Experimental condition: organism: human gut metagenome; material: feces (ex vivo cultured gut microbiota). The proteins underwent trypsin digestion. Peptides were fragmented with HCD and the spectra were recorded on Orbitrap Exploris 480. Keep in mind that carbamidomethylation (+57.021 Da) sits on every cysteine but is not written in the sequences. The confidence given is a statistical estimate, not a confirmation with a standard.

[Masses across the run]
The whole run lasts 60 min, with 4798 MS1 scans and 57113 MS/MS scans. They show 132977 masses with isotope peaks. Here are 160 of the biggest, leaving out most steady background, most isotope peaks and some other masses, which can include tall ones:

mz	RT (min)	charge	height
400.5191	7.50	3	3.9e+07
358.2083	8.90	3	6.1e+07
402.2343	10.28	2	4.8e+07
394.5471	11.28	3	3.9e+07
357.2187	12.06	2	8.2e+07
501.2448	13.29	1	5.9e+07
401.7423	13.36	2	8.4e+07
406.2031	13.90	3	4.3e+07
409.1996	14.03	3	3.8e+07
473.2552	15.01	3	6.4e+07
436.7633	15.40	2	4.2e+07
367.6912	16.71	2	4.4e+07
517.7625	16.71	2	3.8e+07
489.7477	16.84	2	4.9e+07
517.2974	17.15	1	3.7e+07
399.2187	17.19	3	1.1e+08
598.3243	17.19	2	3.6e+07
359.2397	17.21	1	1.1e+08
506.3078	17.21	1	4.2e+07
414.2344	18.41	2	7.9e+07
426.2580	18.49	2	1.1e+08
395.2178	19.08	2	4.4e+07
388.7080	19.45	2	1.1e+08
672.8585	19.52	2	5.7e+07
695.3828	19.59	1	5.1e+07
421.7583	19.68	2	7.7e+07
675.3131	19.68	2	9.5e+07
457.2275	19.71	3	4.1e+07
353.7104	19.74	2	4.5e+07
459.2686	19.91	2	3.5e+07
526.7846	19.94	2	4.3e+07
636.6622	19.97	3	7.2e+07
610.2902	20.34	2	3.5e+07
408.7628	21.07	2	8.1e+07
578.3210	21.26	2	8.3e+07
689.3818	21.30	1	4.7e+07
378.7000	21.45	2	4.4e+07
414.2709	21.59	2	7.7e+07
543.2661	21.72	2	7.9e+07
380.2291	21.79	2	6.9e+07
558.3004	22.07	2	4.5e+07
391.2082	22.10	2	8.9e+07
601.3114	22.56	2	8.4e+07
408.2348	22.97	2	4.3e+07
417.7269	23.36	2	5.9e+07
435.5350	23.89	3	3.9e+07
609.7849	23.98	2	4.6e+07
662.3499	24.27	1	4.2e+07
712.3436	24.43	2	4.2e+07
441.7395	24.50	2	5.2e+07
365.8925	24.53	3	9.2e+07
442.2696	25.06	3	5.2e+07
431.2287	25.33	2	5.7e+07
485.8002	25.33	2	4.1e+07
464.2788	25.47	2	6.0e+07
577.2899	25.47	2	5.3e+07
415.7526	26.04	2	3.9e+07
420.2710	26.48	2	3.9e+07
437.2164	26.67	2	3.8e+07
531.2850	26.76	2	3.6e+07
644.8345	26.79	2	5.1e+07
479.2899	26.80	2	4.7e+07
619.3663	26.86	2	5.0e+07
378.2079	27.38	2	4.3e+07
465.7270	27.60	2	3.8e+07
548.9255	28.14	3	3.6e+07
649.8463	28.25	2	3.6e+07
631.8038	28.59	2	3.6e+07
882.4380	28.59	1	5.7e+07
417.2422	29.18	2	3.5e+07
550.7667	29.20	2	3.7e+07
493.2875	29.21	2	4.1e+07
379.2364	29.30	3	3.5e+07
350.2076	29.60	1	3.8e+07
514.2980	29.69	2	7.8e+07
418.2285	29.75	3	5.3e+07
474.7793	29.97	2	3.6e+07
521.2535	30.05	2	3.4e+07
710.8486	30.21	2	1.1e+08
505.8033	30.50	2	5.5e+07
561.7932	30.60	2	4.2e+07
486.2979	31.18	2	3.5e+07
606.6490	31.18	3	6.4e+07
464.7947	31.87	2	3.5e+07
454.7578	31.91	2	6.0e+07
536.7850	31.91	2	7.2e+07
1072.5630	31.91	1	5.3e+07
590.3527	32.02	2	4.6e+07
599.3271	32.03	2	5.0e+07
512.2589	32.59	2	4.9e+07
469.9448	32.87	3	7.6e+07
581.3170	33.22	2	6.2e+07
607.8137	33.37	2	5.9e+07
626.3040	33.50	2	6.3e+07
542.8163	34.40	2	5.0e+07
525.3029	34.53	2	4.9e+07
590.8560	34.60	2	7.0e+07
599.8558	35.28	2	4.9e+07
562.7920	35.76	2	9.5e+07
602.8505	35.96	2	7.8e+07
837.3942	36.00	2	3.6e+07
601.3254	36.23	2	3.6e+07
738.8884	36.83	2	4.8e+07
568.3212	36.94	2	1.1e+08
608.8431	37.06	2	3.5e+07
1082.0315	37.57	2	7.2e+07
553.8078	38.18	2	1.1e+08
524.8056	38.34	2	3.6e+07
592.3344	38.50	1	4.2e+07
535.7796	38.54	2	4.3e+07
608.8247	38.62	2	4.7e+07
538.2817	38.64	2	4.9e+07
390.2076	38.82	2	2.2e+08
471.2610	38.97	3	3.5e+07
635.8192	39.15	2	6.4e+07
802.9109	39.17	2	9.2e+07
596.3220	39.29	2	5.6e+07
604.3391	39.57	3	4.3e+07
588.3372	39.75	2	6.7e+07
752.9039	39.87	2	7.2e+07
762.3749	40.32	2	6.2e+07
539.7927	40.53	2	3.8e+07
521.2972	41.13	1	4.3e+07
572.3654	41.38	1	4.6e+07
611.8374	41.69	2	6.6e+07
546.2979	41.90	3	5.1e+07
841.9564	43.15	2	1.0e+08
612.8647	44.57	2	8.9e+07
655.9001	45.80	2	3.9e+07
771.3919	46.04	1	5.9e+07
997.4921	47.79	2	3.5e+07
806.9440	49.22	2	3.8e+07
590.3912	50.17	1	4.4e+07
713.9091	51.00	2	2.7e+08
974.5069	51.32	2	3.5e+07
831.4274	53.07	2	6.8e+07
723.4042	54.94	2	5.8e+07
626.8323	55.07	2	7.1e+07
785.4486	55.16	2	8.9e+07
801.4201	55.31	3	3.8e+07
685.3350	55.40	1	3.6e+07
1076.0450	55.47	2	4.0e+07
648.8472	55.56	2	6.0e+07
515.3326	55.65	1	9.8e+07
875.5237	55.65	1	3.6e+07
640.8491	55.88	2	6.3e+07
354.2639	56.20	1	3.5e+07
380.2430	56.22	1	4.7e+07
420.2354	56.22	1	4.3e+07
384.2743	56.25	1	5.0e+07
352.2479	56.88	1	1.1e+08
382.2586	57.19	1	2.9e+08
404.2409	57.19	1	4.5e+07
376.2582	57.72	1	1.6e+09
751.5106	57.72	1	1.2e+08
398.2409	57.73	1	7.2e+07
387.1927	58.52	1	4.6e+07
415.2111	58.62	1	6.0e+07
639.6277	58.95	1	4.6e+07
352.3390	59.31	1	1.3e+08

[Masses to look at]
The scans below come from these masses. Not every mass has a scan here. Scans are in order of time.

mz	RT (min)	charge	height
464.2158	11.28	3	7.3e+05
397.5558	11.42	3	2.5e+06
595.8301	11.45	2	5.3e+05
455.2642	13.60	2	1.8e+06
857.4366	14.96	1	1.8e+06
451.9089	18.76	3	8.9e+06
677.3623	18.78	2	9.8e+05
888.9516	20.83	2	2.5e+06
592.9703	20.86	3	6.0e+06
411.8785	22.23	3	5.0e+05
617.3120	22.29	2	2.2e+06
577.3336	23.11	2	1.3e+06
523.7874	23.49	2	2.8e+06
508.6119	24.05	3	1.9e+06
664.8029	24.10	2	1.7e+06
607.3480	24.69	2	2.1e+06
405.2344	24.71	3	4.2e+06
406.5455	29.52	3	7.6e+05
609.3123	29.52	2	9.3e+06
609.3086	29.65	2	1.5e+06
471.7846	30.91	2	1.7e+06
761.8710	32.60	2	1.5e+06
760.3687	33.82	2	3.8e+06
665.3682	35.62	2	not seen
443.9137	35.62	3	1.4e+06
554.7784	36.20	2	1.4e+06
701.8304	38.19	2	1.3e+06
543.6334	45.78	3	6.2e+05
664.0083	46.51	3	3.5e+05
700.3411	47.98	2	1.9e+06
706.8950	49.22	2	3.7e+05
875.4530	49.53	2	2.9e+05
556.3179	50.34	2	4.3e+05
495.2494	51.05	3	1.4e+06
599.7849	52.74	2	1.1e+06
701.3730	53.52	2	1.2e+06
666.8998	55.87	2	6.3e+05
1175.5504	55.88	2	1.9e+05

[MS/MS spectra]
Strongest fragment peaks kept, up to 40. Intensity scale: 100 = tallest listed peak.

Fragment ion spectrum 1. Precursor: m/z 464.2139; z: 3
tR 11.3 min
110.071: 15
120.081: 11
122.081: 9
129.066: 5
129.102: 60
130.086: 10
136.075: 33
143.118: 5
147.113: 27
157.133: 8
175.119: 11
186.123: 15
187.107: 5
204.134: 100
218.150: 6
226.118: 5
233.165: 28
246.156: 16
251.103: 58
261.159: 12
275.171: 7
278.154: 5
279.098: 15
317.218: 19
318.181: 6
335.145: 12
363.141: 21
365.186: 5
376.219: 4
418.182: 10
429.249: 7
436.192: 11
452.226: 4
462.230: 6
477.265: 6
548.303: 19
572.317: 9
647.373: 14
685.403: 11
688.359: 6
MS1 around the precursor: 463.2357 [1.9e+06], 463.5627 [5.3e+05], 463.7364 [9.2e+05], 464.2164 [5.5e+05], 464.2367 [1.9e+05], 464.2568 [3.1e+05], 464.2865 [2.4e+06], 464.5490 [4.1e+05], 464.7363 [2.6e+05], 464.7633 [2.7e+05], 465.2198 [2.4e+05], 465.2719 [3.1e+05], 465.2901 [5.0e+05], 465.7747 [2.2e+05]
Candidate peptides:
  NSAHVEYQTDAR | 45%
  DYCGMLYGRGAK | 20%
Interpreted peaks for the leading candidate:
175.119  y1
246.156  y2
462.230  y4
110.071  imm. H
136.075  imm. Y

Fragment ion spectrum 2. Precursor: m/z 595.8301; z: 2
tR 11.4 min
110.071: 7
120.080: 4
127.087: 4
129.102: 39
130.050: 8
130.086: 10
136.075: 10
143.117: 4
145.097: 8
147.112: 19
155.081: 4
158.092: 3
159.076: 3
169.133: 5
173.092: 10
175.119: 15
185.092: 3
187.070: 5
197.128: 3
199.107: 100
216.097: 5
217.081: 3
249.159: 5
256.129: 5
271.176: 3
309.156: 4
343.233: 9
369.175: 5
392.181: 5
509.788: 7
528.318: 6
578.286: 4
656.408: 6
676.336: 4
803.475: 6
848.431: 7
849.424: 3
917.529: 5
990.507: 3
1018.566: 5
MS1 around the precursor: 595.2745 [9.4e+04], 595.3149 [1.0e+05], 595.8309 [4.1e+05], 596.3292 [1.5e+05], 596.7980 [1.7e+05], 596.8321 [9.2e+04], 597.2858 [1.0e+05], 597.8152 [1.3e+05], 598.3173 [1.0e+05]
Candidate peptides:
  ATTNFKGQPVK | 99%
Interpreted peaks:
147.112  y1
343.233  y3
528.318  y5
656.408  y6
803.475  y7
1018.566  y9
509.788  y9++
173.092  b2
848.431  b8
129.102  y1-H2O
130.086  y1-NH3
155.081  b2-H2O
256.129  b3-H2O
145.097  a2
120.080  imm. F

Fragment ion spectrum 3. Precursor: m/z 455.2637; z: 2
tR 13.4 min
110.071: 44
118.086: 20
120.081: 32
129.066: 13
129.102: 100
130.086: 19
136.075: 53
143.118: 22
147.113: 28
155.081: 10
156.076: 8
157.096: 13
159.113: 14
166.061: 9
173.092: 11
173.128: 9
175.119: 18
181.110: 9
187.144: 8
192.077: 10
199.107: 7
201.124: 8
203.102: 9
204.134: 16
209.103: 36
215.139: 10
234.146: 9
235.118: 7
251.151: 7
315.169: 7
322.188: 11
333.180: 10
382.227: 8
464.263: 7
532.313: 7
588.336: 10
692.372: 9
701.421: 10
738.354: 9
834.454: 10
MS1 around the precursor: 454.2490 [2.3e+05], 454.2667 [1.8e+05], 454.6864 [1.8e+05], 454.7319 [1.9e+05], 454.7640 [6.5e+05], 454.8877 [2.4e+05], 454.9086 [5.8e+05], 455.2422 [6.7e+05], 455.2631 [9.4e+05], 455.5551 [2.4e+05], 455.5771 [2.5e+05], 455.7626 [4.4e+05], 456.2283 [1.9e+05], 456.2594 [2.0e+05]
Candidate peptides:
  AHLAAIEGK | 99%
Interpreted peaks:
147.113  y1
204.134  y2
333.180  y3
588.336  y6
701.421  y7
209.103  b2
322.188  b3
464.263  b5
129.102  y1-H2O
130.086  y1-NH3
315.169  y3-H2O
181.110  a2
110.071  imm. H

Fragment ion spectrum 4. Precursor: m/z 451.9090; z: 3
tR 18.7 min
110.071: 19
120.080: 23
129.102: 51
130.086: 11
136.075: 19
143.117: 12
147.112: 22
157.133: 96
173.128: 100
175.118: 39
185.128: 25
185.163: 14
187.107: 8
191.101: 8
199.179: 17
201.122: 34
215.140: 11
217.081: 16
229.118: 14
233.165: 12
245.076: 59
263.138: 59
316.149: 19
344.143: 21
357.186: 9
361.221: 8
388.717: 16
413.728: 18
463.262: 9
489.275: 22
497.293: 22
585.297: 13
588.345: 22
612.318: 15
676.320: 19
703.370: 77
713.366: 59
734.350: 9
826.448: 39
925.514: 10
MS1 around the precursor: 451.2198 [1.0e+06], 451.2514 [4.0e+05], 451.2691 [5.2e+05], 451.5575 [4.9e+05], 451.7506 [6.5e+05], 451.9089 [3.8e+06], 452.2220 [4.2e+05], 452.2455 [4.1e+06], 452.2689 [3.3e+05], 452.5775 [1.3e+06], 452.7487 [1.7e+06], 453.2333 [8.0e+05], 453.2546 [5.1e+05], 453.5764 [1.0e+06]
Candidate peptides:
  ALDEVITDGHKR | 99%
Interpreted peaks:
175.118  y1
497.293  y4
612.318  y5
713.366  y6
357.186  y6++
826.448  y7
413.728  y7++
925.514  y8
463.262  y8++
585.297  y10++
185.128  b2
157.133  a2
344.143  DEV internal
110.071  imm. H

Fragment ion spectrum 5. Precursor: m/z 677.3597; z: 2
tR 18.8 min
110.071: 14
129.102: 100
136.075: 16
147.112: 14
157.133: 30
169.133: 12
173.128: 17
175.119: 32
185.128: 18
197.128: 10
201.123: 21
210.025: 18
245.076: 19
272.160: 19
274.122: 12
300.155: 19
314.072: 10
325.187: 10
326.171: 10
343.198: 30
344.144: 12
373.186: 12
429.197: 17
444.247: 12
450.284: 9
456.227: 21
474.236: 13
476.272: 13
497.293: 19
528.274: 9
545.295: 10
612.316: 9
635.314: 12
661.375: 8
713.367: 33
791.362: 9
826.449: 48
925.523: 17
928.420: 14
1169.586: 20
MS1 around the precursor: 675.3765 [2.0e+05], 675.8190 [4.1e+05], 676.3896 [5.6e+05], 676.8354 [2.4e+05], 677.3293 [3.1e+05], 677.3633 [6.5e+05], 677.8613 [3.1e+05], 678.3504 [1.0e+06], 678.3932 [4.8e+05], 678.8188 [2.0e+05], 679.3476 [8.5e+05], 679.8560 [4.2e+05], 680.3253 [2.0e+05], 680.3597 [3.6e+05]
The same neutral mass as scan 4, in a different charge state and at about the same time. The peaks in common include scan 4's b2, y1, y4, y5, y6, y7 and y8.
Candidate peptides:
  ALDEVITDGHKR | 99%
Interpreted peaks:
175.119  y1
497.293  y4
612.316  y5
713.367  y6
826.449  y7
925.523  y8
1169.586  y10
185.128  b2
300.155  b3
429.197  b4
157.133  a2
272.160  a3
245.076  DE internal
344.144  DEV internal
110.071  imm. H

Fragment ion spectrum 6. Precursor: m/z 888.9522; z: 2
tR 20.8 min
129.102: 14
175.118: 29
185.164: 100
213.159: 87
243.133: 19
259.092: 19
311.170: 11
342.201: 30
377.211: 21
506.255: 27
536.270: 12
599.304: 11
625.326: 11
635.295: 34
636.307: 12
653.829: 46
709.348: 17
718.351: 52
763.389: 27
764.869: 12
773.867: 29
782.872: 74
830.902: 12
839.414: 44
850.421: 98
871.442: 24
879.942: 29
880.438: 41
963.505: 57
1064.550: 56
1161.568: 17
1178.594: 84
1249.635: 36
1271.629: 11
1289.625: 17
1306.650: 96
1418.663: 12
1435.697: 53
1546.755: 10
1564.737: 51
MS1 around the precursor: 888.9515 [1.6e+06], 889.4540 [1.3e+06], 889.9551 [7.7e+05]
Candidate peptides:
  VLEEGANTLSKEETTR | 99%
Interpreted peaks:
175.118  y1
377.211  y3
506.255  y4
635.295  y5
763.389  y6
850.421  y7
963.505  y8
1064.550  y9
1178.594  y10
1249.635  y11
1306.650  y12
653.829  y12++
1435.697  y13
718.351  y13++
1564.737  y14
782.872  y14++
839.414  y15++
213.159  b2
342.201  b3
599.304  b6
1271.629  b12
1161.568  y10-NH3
1289.625  y12-NH3
1418.663  y13-NH3
709.348  y13-H2O++
773.867  y14-H2O++
830.902  y15-NH3++
185.164  a2
879.942  precursor-H2O++
880.438  precursor-NH3++
243.133  LE internal
259.092  EE internal

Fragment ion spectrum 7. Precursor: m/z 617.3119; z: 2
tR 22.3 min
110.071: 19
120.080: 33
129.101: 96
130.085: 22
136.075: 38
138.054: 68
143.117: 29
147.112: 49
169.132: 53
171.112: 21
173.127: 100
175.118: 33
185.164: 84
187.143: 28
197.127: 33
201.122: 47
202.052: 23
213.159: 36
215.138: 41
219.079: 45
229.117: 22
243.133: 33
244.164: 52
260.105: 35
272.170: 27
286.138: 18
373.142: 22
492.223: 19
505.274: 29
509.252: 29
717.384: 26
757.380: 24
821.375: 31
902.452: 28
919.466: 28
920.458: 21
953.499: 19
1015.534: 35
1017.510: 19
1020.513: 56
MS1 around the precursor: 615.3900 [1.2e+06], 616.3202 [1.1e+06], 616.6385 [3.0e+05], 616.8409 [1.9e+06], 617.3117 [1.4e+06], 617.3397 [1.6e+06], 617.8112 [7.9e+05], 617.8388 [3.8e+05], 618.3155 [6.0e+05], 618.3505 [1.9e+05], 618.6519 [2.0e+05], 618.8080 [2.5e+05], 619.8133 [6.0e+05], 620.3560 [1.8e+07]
Candidate peptides:
  AM(ox)IDQINDAVK | 90%
Interpreted peaks:
147.112  y1
902.452  y8
1015.534  y9
219.079  b2
129.101  y1-H2O
130.085  y1-NH3

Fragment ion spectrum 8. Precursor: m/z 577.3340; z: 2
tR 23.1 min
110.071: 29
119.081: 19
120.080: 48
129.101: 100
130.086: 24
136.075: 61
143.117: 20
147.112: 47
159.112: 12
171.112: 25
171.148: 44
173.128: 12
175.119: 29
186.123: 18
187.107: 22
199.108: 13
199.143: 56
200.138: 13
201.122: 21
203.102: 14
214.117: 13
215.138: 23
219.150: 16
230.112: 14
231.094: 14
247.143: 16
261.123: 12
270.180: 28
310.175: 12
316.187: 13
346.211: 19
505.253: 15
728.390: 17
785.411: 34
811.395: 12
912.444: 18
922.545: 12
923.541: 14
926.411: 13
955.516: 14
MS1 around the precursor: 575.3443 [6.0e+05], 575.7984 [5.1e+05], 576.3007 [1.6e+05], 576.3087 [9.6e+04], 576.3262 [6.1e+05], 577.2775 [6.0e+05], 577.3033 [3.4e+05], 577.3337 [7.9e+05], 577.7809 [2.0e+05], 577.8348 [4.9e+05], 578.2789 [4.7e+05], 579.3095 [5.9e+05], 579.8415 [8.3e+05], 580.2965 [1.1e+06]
Candidate peptides:
  VVAVGPGGVVDGK | 85%
Interpreted peaks:
147.112  y1
728.390  y8
785.411  y9
955.516  y11
199.143  b2
270.180  b3
129.101  y1-H2O
130.086  y1-NH3
186.123  y2-H2O
187.107  y2-NH3
171.148  a2
214.117  GGV internal

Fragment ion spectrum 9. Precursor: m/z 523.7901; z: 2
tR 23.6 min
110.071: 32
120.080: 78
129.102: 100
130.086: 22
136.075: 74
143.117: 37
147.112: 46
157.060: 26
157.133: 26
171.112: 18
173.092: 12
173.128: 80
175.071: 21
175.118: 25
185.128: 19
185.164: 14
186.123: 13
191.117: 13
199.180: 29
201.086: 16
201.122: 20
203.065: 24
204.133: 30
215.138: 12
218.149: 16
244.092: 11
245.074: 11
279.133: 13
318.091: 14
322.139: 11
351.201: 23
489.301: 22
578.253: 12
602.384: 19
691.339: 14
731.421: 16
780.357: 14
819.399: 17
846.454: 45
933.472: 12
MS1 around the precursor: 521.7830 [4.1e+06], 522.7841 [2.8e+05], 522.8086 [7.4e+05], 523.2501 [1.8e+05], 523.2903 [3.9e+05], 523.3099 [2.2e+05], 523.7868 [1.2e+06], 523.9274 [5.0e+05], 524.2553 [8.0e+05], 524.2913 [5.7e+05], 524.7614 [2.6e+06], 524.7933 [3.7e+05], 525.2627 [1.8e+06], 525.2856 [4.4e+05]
Candidate peptides:
  SLDQLETLK | 55%
Interpreted peaks:
147.112  y1
731.421  y6
846.454  y7
201.122  b2
129.102  y1-H2O
130.086  y1-NH3
173.128  a2

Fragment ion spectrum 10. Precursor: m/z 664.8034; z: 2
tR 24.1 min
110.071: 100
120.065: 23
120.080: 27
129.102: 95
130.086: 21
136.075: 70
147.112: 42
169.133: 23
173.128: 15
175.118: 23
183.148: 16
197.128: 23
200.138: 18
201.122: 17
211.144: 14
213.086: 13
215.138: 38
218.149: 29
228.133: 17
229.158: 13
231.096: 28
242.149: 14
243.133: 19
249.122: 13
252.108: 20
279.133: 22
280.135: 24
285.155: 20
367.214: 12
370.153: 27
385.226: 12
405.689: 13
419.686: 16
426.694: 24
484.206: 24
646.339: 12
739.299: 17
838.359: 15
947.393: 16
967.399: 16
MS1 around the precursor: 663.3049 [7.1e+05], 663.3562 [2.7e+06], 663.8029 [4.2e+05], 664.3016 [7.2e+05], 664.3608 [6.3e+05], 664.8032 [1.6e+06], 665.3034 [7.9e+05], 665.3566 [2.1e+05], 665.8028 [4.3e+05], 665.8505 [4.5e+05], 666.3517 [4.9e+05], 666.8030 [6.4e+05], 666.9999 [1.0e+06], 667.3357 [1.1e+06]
Candidate peptides:
  IPVCMHNVEET | 25%
  KNYM(ox)NNAEEAK as its M+1 isotope | 20%
Interpreted peaks for the leading candidate:
120.065  y1
211.144  b2
426.694  b7++
231.096  y2-H2O
183.148  a2
739.299  PVCMHN internal
110.071  imm. H

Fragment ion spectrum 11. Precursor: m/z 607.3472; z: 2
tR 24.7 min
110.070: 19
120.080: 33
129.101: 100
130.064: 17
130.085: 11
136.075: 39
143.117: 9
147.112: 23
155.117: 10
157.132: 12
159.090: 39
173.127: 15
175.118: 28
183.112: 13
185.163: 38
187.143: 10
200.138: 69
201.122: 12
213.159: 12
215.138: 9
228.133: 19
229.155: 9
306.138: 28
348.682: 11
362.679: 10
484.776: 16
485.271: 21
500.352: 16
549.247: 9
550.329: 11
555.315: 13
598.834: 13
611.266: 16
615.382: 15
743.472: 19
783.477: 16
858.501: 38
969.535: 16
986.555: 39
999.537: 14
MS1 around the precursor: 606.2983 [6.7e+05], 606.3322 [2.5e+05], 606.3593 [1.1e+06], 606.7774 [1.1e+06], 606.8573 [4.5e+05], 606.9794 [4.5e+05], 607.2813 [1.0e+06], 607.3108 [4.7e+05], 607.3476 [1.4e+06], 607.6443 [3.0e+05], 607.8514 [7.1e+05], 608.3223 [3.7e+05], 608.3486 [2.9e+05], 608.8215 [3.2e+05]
Candidate peptides:
  NLQDKDLVLR | 99%
Interpreted peaks:
175.118  y1
500.352  y4
615.382  y5
743.472  y6
858.501  y7
986.555  y8
228.133  b2
969.535  y8-NH3
484.776  y8-H2O++
485.271  y8-NH3++
200.138  a2
598.834  precursor-NH3++

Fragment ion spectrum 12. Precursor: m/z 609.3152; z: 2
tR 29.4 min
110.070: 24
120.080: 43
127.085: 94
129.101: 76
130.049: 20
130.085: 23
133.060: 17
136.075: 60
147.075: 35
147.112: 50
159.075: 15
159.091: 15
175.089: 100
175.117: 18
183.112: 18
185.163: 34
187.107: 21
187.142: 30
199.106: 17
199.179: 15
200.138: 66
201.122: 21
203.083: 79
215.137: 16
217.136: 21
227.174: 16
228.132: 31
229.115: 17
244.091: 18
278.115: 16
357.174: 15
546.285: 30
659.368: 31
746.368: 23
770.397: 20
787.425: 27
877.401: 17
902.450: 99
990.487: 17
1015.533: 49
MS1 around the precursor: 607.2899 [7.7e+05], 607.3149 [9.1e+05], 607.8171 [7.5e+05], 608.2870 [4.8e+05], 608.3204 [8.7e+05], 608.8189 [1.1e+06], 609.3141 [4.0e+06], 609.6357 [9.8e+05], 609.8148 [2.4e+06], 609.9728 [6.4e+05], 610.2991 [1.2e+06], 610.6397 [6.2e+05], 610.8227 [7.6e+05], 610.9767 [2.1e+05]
Compared with scan 7, the neutral mass is about 15.99 Da lighter. The peaks in common include scan 7's y1, y8 and y9. Moved by the same mass: that scan's b2 to 203.083.
Candidate peptides:
  AMIDQINDAVK | 99%
Interpreted peaks:
147.112  y1
546.285  y5
659.368  y6
787.425  y7
902.450  y8
1015.533  y9
203.083  b2
129.101  y1-H2O
130.085  y1-NH3
770.397  y7-NH3
175.089  a2
357.174  IDQ internal

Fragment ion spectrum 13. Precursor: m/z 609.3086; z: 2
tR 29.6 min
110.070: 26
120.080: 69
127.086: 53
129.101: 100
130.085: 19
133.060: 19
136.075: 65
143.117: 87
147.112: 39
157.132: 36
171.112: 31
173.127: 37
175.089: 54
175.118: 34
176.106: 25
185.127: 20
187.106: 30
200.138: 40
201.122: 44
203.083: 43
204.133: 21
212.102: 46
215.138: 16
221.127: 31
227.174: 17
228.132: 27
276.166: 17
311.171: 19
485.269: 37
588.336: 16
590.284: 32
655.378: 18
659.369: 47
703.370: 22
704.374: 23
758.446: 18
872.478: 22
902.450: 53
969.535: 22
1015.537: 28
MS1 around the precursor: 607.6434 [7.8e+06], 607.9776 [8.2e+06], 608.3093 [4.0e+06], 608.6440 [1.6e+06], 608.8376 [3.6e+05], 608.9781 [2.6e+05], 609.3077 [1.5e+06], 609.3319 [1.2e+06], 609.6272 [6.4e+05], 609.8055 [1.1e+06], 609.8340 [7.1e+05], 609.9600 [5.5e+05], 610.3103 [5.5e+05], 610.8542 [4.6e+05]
Same precursor as scan 12 and at about the same time. The peaks in common include scan 12's b2, y1, y6, y8 and y9.
Candidate peptides:
  AMIDQINDAVK | 90%
Interpreted peaks:
147.112  y1
659.369  y6
902.450  y8
1015.537  y9
203.083  b2
129.101  y1-H2O
130.085  y1-NH3
175.089  a2

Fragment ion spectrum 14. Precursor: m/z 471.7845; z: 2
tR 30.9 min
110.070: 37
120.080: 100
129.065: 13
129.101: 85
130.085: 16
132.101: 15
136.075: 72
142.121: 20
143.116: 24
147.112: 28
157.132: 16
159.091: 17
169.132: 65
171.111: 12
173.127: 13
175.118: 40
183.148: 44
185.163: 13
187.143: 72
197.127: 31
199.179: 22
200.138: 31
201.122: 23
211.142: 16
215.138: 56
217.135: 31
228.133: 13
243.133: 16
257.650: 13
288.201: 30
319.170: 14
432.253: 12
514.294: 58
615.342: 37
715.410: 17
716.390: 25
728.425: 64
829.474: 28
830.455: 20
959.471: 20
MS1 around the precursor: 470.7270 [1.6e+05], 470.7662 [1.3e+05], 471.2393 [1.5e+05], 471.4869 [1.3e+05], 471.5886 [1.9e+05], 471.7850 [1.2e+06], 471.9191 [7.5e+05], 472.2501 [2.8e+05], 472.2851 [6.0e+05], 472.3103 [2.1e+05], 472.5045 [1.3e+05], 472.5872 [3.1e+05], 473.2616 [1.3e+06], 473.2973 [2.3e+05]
Candidate peptides:
  LTLTPELR | 99%
Interpreted peaks:
175.118  y1
288.201  y2
514.294  y4
257.650  y4++
615.342  y5
728.425  y6
829.474  y7
215.138  b2
197.127  b2-H2O
187.143  a2

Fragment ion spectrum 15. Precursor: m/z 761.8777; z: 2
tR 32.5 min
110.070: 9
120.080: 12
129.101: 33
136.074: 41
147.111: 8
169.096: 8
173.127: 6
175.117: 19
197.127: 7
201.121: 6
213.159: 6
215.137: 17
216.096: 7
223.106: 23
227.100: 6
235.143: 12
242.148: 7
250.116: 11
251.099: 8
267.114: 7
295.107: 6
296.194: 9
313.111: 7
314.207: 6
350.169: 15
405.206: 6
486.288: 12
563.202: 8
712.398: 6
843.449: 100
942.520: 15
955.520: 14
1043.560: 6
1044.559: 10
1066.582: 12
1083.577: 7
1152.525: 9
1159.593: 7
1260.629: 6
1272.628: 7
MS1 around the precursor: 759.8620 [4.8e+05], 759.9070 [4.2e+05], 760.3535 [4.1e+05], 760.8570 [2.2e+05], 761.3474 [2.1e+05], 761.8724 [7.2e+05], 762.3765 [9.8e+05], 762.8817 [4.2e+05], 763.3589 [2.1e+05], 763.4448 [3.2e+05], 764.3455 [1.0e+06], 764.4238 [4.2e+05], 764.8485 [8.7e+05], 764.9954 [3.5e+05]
Candidate peptides:
  SYDNTVPELVTER | 99%
Interpreted peaks:
175.117  y1
405.206  y3
843.449  y7
942.520  y8
1043.560  y9
1272.628  y11
251.099  b2
563.202  b5-H2O
223.106  a2
173.127  TV-CO internal
197.127  VP internal
201.121  TV internal
213.159  LV internal
216.096  NT internal
227.100  PE internal
296.194  LVT-H2O internal
314.207  LVT internal
136.074  imm. Y

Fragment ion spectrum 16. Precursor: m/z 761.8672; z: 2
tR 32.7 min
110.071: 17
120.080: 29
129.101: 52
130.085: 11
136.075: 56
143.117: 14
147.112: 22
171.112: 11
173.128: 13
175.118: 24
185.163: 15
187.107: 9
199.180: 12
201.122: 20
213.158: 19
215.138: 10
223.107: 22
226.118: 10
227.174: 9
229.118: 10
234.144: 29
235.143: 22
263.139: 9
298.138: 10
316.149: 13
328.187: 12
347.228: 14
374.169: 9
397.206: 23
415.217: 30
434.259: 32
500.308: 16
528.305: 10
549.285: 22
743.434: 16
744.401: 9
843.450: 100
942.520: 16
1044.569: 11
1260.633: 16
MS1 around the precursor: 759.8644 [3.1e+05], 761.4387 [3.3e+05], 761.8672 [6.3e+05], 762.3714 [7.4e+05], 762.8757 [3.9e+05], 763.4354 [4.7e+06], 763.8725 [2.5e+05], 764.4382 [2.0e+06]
Candidate peptides:
  EVVCVINCDSSLK | 85%
Interpreted peaks:
147.112  y1
347.228  y3
434.259  y4
549.285  y5
229.118  b2
328.187  b3
129.101  y1-H2O
130.085  y1-NH3
201.122  a2

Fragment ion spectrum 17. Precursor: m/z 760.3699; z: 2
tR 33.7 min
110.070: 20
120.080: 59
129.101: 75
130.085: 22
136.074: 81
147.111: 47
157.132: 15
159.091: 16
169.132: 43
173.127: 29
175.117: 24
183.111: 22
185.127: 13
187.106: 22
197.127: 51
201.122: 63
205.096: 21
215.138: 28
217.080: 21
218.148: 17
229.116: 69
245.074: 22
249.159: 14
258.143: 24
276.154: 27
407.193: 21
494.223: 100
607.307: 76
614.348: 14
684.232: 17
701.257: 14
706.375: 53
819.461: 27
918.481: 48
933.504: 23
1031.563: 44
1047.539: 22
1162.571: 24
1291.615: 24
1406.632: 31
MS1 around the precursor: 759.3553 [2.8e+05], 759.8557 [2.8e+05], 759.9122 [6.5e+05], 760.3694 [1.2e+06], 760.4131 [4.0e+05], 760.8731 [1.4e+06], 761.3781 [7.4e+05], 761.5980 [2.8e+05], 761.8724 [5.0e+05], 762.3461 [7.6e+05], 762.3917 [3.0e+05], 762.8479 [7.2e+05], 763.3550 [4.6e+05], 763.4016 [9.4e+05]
Candidate peptides:
  IDEDNNLVISMEK | 99%
Interpreted peaks:
147.111  y1
276.154  y2
407.193  y3
494.223  y4
607.307  y5
706.375  y6
819.461  y7
933.504  y8
1047.539  y9
1162.571  y10
1291.615  y11
1406.632  y12
229.116  b2
129.101  y1-H2O
130.085  y1-NH3
258.143  y2-H2O
684.232  b6-NH3
201.122  a2
217.080  DE-CO internal
245.074  DE internal

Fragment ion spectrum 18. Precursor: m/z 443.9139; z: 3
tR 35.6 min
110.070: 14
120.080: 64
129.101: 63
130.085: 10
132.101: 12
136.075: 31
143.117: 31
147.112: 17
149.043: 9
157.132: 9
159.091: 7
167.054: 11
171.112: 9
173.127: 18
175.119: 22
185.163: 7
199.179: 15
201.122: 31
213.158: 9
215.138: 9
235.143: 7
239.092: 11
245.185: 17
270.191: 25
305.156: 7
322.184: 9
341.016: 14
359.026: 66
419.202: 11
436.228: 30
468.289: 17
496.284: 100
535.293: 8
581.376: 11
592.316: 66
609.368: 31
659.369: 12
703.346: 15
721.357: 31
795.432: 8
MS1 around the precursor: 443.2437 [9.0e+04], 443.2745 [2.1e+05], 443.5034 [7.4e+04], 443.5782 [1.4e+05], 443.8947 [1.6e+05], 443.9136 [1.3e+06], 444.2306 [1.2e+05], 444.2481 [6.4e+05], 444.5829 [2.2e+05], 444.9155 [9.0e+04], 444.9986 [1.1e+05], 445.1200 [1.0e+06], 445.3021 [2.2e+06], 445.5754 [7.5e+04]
Candidate peptides:
  RLPELEGVNFR | 99%
Interpreted peaks:
175.119  y1
322.184  y2
436.228  y3
535.293  y4
592.316  y5
721.357  y6
270.191  b2
496.284  b4
609.368  b5
795.432  b7
305.156  y2-NH3
419.202  y3-NH3
703.346  y6-H2O
468.289  a4
581.376  a5
120.080  imm. F

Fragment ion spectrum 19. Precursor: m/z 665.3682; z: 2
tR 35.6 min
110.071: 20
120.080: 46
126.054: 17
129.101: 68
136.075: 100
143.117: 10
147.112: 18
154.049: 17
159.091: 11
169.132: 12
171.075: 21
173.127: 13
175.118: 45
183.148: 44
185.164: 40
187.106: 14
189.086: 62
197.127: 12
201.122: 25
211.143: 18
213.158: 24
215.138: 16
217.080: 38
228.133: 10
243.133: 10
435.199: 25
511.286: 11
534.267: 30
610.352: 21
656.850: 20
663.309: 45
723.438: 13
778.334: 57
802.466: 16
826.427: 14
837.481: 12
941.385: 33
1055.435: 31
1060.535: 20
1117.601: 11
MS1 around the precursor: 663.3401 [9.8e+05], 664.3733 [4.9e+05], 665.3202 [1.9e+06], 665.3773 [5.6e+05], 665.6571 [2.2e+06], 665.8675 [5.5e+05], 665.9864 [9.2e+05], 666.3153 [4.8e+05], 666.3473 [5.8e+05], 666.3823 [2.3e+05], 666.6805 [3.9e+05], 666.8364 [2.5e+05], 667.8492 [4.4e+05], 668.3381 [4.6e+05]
Candidate peptides:
  RLPELEGVNFR | 60%
Interpreted peaks:
175.118  y1
1060.535  y9
656.850  precursor-NH3++
120.080  imm. F

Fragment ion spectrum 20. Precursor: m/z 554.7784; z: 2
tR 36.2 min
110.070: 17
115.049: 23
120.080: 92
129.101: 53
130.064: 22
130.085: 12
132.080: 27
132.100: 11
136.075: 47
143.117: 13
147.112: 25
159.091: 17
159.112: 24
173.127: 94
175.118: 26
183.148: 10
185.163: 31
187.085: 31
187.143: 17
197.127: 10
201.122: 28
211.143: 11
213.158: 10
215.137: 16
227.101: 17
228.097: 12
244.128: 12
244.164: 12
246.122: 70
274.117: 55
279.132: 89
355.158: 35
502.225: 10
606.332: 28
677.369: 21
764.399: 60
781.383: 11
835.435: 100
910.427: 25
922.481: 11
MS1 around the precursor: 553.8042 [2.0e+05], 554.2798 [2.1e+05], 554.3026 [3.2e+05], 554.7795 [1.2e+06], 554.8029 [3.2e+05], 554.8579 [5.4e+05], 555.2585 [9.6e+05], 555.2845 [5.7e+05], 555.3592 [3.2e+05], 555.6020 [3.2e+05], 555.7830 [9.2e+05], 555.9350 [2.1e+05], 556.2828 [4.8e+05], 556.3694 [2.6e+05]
Candidate peptides:
  SWASAGGLGFR | 99%
Interpreted peaks:
175.118  y1
606.332  y6
677.369  y7
764.399  y8
835.435  y9
274.117  b2
246.122  a2
120.080  imm. F
159.091  imm. W

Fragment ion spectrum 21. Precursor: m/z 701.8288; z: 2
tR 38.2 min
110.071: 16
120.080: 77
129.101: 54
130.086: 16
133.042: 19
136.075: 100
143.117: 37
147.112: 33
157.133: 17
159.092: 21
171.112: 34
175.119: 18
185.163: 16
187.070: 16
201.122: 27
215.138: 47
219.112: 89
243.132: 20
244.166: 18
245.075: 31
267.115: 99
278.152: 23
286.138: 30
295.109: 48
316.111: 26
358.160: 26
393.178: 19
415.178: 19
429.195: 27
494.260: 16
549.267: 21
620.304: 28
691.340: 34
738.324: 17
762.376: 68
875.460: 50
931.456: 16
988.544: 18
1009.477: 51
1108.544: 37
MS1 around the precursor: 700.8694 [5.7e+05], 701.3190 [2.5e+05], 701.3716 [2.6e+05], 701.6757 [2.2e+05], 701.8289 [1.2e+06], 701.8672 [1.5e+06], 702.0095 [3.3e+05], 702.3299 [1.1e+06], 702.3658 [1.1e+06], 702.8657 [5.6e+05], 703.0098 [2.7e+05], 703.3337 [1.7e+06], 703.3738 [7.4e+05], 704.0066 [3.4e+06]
Candidate peptides:
  YMVGTIDEAFEK | 99%
Interpreted peaks:
147.112  y1
494.260  y4
738.324  y6
1009.477  y9
1108.544  y10
295.109  b2
129.101  y1-H2O
130.086  y1-NH3
267.115  a2
316.111  DEA internal
358.160  IDE internal
429.195  IDEA internal
120.080  imm. F
136.075  imm. Y

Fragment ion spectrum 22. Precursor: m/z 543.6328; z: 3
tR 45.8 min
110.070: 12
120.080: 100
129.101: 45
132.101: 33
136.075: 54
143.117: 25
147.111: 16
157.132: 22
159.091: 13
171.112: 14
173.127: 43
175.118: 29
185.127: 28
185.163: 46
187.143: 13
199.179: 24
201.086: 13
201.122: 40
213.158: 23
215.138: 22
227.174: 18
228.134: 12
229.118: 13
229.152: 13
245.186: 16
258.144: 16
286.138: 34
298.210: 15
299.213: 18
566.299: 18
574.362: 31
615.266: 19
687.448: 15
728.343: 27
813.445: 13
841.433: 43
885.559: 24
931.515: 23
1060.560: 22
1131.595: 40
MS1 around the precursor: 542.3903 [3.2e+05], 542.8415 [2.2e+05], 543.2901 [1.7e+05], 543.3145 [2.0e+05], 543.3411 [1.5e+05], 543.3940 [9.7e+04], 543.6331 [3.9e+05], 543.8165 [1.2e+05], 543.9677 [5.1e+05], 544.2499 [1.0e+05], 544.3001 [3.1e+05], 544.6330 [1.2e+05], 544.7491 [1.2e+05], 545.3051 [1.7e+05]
Candidate peptides:
  DGIVIAEDEIASLKR | 98%
Interpreted peaks:
175.118  y1
574.362  y5
687.448  y6
931.515  y8
1060.560  y9
1131.595  y10
566.299  y10++
286.138  b3
258.144  a3

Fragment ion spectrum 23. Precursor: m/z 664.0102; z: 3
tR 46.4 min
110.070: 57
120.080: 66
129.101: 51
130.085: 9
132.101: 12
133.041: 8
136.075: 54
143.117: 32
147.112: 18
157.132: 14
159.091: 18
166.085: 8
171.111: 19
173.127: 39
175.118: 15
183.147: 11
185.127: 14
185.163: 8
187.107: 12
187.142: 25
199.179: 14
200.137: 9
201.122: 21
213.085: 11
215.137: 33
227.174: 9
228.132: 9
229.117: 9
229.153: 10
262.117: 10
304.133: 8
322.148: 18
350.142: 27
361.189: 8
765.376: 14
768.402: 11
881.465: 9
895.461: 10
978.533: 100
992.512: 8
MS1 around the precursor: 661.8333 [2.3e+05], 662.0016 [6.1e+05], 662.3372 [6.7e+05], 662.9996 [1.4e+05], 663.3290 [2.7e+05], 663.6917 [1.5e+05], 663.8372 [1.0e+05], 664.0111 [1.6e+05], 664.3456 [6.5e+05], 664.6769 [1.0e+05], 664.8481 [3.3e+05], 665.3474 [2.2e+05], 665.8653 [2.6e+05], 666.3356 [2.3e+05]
Candidate peptides:
  AVNEVKDEIGGIAM(ox)EIASK | 60%
Interpreted peaks:
147.112  y1
765.376  y7
992.512  y10
171.111  b2
129.101  y1-H2O
130.085  y1-NH3
201.122  y4-NH3++
143.117  a2

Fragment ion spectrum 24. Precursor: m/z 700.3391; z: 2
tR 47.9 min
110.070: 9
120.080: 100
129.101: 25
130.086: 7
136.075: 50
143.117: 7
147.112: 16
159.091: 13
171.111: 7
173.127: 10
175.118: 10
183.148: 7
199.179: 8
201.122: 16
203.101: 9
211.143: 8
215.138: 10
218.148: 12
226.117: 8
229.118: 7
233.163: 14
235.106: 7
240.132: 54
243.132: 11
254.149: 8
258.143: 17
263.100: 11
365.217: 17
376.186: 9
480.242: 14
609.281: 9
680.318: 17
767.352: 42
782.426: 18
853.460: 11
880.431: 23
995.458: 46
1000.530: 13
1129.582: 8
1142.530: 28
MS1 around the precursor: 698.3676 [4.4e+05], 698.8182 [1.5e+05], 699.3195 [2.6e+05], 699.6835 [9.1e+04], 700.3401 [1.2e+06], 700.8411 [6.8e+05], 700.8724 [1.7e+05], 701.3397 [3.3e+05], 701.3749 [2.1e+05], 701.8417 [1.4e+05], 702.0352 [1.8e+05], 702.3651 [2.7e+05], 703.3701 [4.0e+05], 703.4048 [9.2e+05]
Candidate peptides:
  GSLFDLSAEDFAK | 99%
Interpreted peaks:
147.112  y1
218.148  y2
365.217  y3
480.242  y4
609.281  y5
680.318  y6
767.352  y7
880.431  y8
995.458  y9
1142.530  y10
258.143  b3
129.101  y1-H2O
130.086  y1-NH3
201.122  y2-NH3
240.132  b3-H2O
229.118  DL internal
235.106  FD-CO internal
263.100  FD internal
376.186  LFD internal
120.080  imm. F

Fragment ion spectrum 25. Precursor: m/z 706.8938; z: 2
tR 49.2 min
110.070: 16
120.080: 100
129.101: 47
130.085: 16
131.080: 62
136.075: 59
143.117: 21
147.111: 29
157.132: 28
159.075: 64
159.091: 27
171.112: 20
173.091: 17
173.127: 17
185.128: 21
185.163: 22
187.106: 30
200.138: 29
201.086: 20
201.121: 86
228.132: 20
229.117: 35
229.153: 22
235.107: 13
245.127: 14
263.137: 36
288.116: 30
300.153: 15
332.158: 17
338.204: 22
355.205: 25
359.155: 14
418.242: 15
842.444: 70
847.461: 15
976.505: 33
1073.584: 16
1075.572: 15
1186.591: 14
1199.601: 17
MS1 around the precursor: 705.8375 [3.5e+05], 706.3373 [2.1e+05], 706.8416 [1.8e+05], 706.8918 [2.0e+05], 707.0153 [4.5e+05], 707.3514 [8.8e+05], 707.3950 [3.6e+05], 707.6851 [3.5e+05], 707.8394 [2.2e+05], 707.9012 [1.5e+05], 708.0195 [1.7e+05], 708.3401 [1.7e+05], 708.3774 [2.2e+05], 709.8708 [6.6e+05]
Candidate peptides:
  (pyro)-QILVEESLKGWK | 90%
Interpreted peaks:
147.111  y1
847.461  y7
976.505  y8
1075.572  y9
338.204  b3
129.101  y1-H2O
130.085  y1-NH3
159.091  imm. W

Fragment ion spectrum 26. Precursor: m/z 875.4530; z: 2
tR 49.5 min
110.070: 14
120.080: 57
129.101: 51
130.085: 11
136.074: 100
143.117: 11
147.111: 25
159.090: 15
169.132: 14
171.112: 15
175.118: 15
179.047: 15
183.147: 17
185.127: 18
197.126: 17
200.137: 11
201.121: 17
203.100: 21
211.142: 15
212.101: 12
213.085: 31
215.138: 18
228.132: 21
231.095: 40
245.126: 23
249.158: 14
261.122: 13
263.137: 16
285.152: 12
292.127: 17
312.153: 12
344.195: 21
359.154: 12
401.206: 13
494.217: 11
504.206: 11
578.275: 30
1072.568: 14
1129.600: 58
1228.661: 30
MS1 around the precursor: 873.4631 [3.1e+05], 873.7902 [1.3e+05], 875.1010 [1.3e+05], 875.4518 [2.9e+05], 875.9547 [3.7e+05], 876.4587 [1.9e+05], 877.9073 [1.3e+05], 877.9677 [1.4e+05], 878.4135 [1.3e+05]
Candidate peptides:
  TEAGYVGEDVENILLK | 90%
Interpreted peaks:
147.111  y1
1072.568  y9
1129.600  y10
1228.661  y11
231.095  b2
359.154  b4
129.101  y1-H2O
130.085  y1-NH3
213.085  b2-H2O
504.206  b5-H2O
203.100  a2
292.127  AGY internal
136.074  imm. Y

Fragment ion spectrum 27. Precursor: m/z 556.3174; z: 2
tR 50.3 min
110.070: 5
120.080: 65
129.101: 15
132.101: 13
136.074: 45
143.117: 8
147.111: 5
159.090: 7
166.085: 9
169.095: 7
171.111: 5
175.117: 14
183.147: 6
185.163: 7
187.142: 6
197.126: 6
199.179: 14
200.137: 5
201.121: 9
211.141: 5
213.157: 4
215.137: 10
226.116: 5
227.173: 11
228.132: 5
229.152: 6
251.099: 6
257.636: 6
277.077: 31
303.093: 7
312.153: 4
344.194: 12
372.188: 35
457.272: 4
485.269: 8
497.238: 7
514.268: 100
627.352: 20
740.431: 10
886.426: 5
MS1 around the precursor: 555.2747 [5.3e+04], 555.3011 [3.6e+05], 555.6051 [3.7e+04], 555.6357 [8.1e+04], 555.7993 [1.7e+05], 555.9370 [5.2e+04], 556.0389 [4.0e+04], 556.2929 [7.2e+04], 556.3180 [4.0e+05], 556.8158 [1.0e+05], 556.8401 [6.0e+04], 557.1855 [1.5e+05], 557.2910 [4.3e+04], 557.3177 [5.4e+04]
Candidate peptides:
  (pyro)-QFILLPGNAR | 90%
Interpreted peaks:
175.117  y1
514.268  y5
257.636  y5++
627.352  y6
740.431  y7
372.188  b3
485.269  b4
497.238  y5-NH3
344.194  a3
183.147  LP-CO internal
199.179  IL-CO internal
211.141  LP internal
227.173  IL internal
120.080  imm. F

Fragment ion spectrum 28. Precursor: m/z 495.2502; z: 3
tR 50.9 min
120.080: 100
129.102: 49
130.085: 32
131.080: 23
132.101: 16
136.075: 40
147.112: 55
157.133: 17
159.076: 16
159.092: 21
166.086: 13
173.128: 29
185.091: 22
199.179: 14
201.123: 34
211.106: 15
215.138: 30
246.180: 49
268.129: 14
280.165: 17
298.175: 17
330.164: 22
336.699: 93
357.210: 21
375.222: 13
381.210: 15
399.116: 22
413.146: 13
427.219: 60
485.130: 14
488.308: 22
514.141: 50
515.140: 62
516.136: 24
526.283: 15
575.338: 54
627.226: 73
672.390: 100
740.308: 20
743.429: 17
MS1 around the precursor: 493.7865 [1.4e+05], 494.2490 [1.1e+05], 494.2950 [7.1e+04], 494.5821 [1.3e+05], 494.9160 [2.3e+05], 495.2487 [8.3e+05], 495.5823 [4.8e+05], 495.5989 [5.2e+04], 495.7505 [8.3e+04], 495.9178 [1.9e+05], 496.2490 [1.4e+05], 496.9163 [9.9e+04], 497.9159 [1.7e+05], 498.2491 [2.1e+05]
Candidate peptides: no confident match

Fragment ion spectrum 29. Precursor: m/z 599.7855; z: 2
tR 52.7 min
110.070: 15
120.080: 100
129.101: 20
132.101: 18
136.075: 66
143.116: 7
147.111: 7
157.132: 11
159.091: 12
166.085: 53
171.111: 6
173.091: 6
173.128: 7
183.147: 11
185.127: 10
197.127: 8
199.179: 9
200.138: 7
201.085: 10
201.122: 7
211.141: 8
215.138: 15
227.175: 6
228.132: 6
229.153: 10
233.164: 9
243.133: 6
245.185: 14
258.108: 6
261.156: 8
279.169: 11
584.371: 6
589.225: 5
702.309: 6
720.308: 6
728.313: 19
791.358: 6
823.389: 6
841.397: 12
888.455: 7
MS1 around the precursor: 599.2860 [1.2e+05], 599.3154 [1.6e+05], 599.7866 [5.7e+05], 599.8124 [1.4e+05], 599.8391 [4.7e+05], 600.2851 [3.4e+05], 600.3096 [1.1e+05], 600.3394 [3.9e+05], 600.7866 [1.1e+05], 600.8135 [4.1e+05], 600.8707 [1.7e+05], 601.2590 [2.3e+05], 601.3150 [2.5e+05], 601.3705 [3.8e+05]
Candidate peptides:
  EGYEQLAEIF | 75%
Interpreted peaks:
166.085  y1
279.169  y2
720.308  b6
791.358  b7
589.225  b5-H2O
702.309  b6-H2O
157.132  LA-CO internal
173.091  AE-CO internal
185.127  LA internal
201.085  AE internal
215.138  EI-CO internal
243.133  EI internal
258.108  EQ internal
120.080  imm. F
136.075  imm. Y

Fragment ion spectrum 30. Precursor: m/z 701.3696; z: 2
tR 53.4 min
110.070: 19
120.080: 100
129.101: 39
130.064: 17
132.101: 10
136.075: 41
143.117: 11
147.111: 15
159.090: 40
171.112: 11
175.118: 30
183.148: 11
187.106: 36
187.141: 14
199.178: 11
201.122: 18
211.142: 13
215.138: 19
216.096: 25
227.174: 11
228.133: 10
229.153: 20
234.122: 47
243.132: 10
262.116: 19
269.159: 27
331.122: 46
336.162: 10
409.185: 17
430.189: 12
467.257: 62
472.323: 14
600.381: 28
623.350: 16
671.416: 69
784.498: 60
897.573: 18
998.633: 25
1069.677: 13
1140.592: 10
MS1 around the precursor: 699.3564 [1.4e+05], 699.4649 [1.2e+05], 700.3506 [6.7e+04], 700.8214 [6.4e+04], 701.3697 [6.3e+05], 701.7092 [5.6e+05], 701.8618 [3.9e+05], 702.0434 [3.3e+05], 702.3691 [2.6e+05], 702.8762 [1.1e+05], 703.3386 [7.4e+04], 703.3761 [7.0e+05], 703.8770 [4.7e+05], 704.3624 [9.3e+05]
Candidate peptides:
  NFFEQLGVPTHL | 90%
Interpreted peaks:
132.101  y1
269.159  y2
467.257  y4
623.350  y6
1140.592  y10
262.116  b2
409.185  b3
234.122  a2
336.162  PTH internal
110.070  imm. H
120.080  imm. F

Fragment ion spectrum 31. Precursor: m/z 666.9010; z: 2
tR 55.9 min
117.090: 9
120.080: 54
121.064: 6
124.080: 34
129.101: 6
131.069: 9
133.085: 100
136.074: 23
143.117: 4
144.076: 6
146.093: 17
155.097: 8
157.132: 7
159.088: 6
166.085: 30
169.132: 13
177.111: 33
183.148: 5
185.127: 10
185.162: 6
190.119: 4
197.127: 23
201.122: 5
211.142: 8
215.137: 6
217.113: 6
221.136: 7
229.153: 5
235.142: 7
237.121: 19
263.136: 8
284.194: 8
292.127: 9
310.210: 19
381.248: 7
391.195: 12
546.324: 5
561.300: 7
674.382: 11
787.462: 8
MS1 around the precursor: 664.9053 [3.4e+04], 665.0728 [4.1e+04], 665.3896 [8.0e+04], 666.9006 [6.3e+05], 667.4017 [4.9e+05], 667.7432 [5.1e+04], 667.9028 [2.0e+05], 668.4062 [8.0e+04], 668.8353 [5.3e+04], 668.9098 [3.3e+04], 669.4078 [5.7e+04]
Candidate peptides:
  VYQIGIIPVIAF | 99%
Interpreted peaks:
166.085  y1
237.121  y2
546.324  y5
263.136  b2
391.195  b3
561.300  b5
674.382  b6
787.462  b7
235.142  a2
284.194  IGI internal
310.210  IPV internal
381.248  GIIP internal
120.080  imm. F
136.074  imm. Y

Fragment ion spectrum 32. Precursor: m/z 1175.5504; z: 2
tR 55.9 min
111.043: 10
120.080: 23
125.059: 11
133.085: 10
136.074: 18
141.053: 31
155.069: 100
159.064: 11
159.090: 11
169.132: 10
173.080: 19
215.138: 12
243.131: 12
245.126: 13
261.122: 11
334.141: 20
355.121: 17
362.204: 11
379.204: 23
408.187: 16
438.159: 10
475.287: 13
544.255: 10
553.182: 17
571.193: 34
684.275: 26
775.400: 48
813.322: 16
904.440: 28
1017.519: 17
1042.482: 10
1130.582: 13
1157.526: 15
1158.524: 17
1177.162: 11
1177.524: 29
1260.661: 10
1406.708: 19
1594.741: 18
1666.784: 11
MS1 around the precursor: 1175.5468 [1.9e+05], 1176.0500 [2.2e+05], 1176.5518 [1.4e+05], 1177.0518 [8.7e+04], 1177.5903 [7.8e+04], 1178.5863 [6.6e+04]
Candidate peptides:
  (pyro)-QDQTDIEMFELLEPIADGFR | 90%
Interpreted peaks:
379.204  y3
775.400  y7
904.440  y8
1017.519  y9
1406.708  y12
1666.784  y14
355.121  b3
571.193  b5
684.275  b6
813.322  b7
438.159  b4-H2O
553.182  b5-H2O
120.080  imm. F

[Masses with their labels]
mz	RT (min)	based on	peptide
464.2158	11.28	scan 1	NSAHVEYQTDAR (only a guess)
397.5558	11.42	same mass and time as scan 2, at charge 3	ATTNFKGQPVK
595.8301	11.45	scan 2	ATTNFKGQPVK
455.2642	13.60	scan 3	AHLAAIEGK
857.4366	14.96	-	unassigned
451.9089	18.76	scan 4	ALDEVITDGHKR
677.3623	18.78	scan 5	ALDEVITDGHKR
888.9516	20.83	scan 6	VLEEGANTLSKEETTR
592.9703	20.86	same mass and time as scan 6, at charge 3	VLEEGANTLSKEETTR
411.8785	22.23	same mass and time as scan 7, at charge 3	AM(ox)IDQINDAVK
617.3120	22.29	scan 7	AM(ox)IDQINDAVK
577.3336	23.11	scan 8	VVAVGPGGVVDGK
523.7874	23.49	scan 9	SLDQLETLK (uncertain)
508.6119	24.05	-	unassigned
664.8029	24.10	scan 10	IPVCMHNVEET (only a guess)
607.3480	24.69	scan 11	NLQDKDLVLR
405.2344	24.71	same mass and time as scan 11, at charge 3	NLQDKDLVLR
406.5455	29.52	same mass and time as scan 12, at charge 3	AMIDQINDAVK
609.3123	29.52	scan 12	AMIDQINDAVK
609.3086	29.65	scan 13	AMIDQINDAVK
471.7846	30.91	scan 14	LTLTPELR
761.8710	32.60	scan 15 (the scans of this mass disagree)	SYDNTVPELVTER
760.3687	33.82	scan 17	IDEDNNLVISMEK
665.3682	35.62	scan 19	RLPELEGVNFR (uncertain)
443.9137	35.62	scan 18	RLPELEGVNFR
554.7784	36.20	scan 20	SWASAGGLGFR
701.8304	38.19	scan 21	YMVGTIDEAFEK
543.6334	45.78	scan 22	DGIVIAEDEIASLKR
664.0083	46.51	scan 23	AVNEVKDEIGGIAM(ox)EIASK (uncertain)
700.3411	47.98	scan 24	GSLFDLSAEDFAK
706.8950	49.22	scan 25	(pyro)-QILVEESLKGWK
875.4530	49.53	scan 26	TEAGYVGEDVENILLK
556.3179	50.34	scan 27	(pyro)-QFILLPGNAR
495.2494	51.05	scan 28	unassigned
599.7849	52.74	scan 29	EGYEQLAEIF (uncertain)
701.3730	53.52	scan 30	NFFEQLGVPTHL
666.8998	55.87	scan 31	VYQIGIIPVIAF
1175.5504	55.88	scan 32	(pyro)-QDQTDIEMFELLEPIADGFR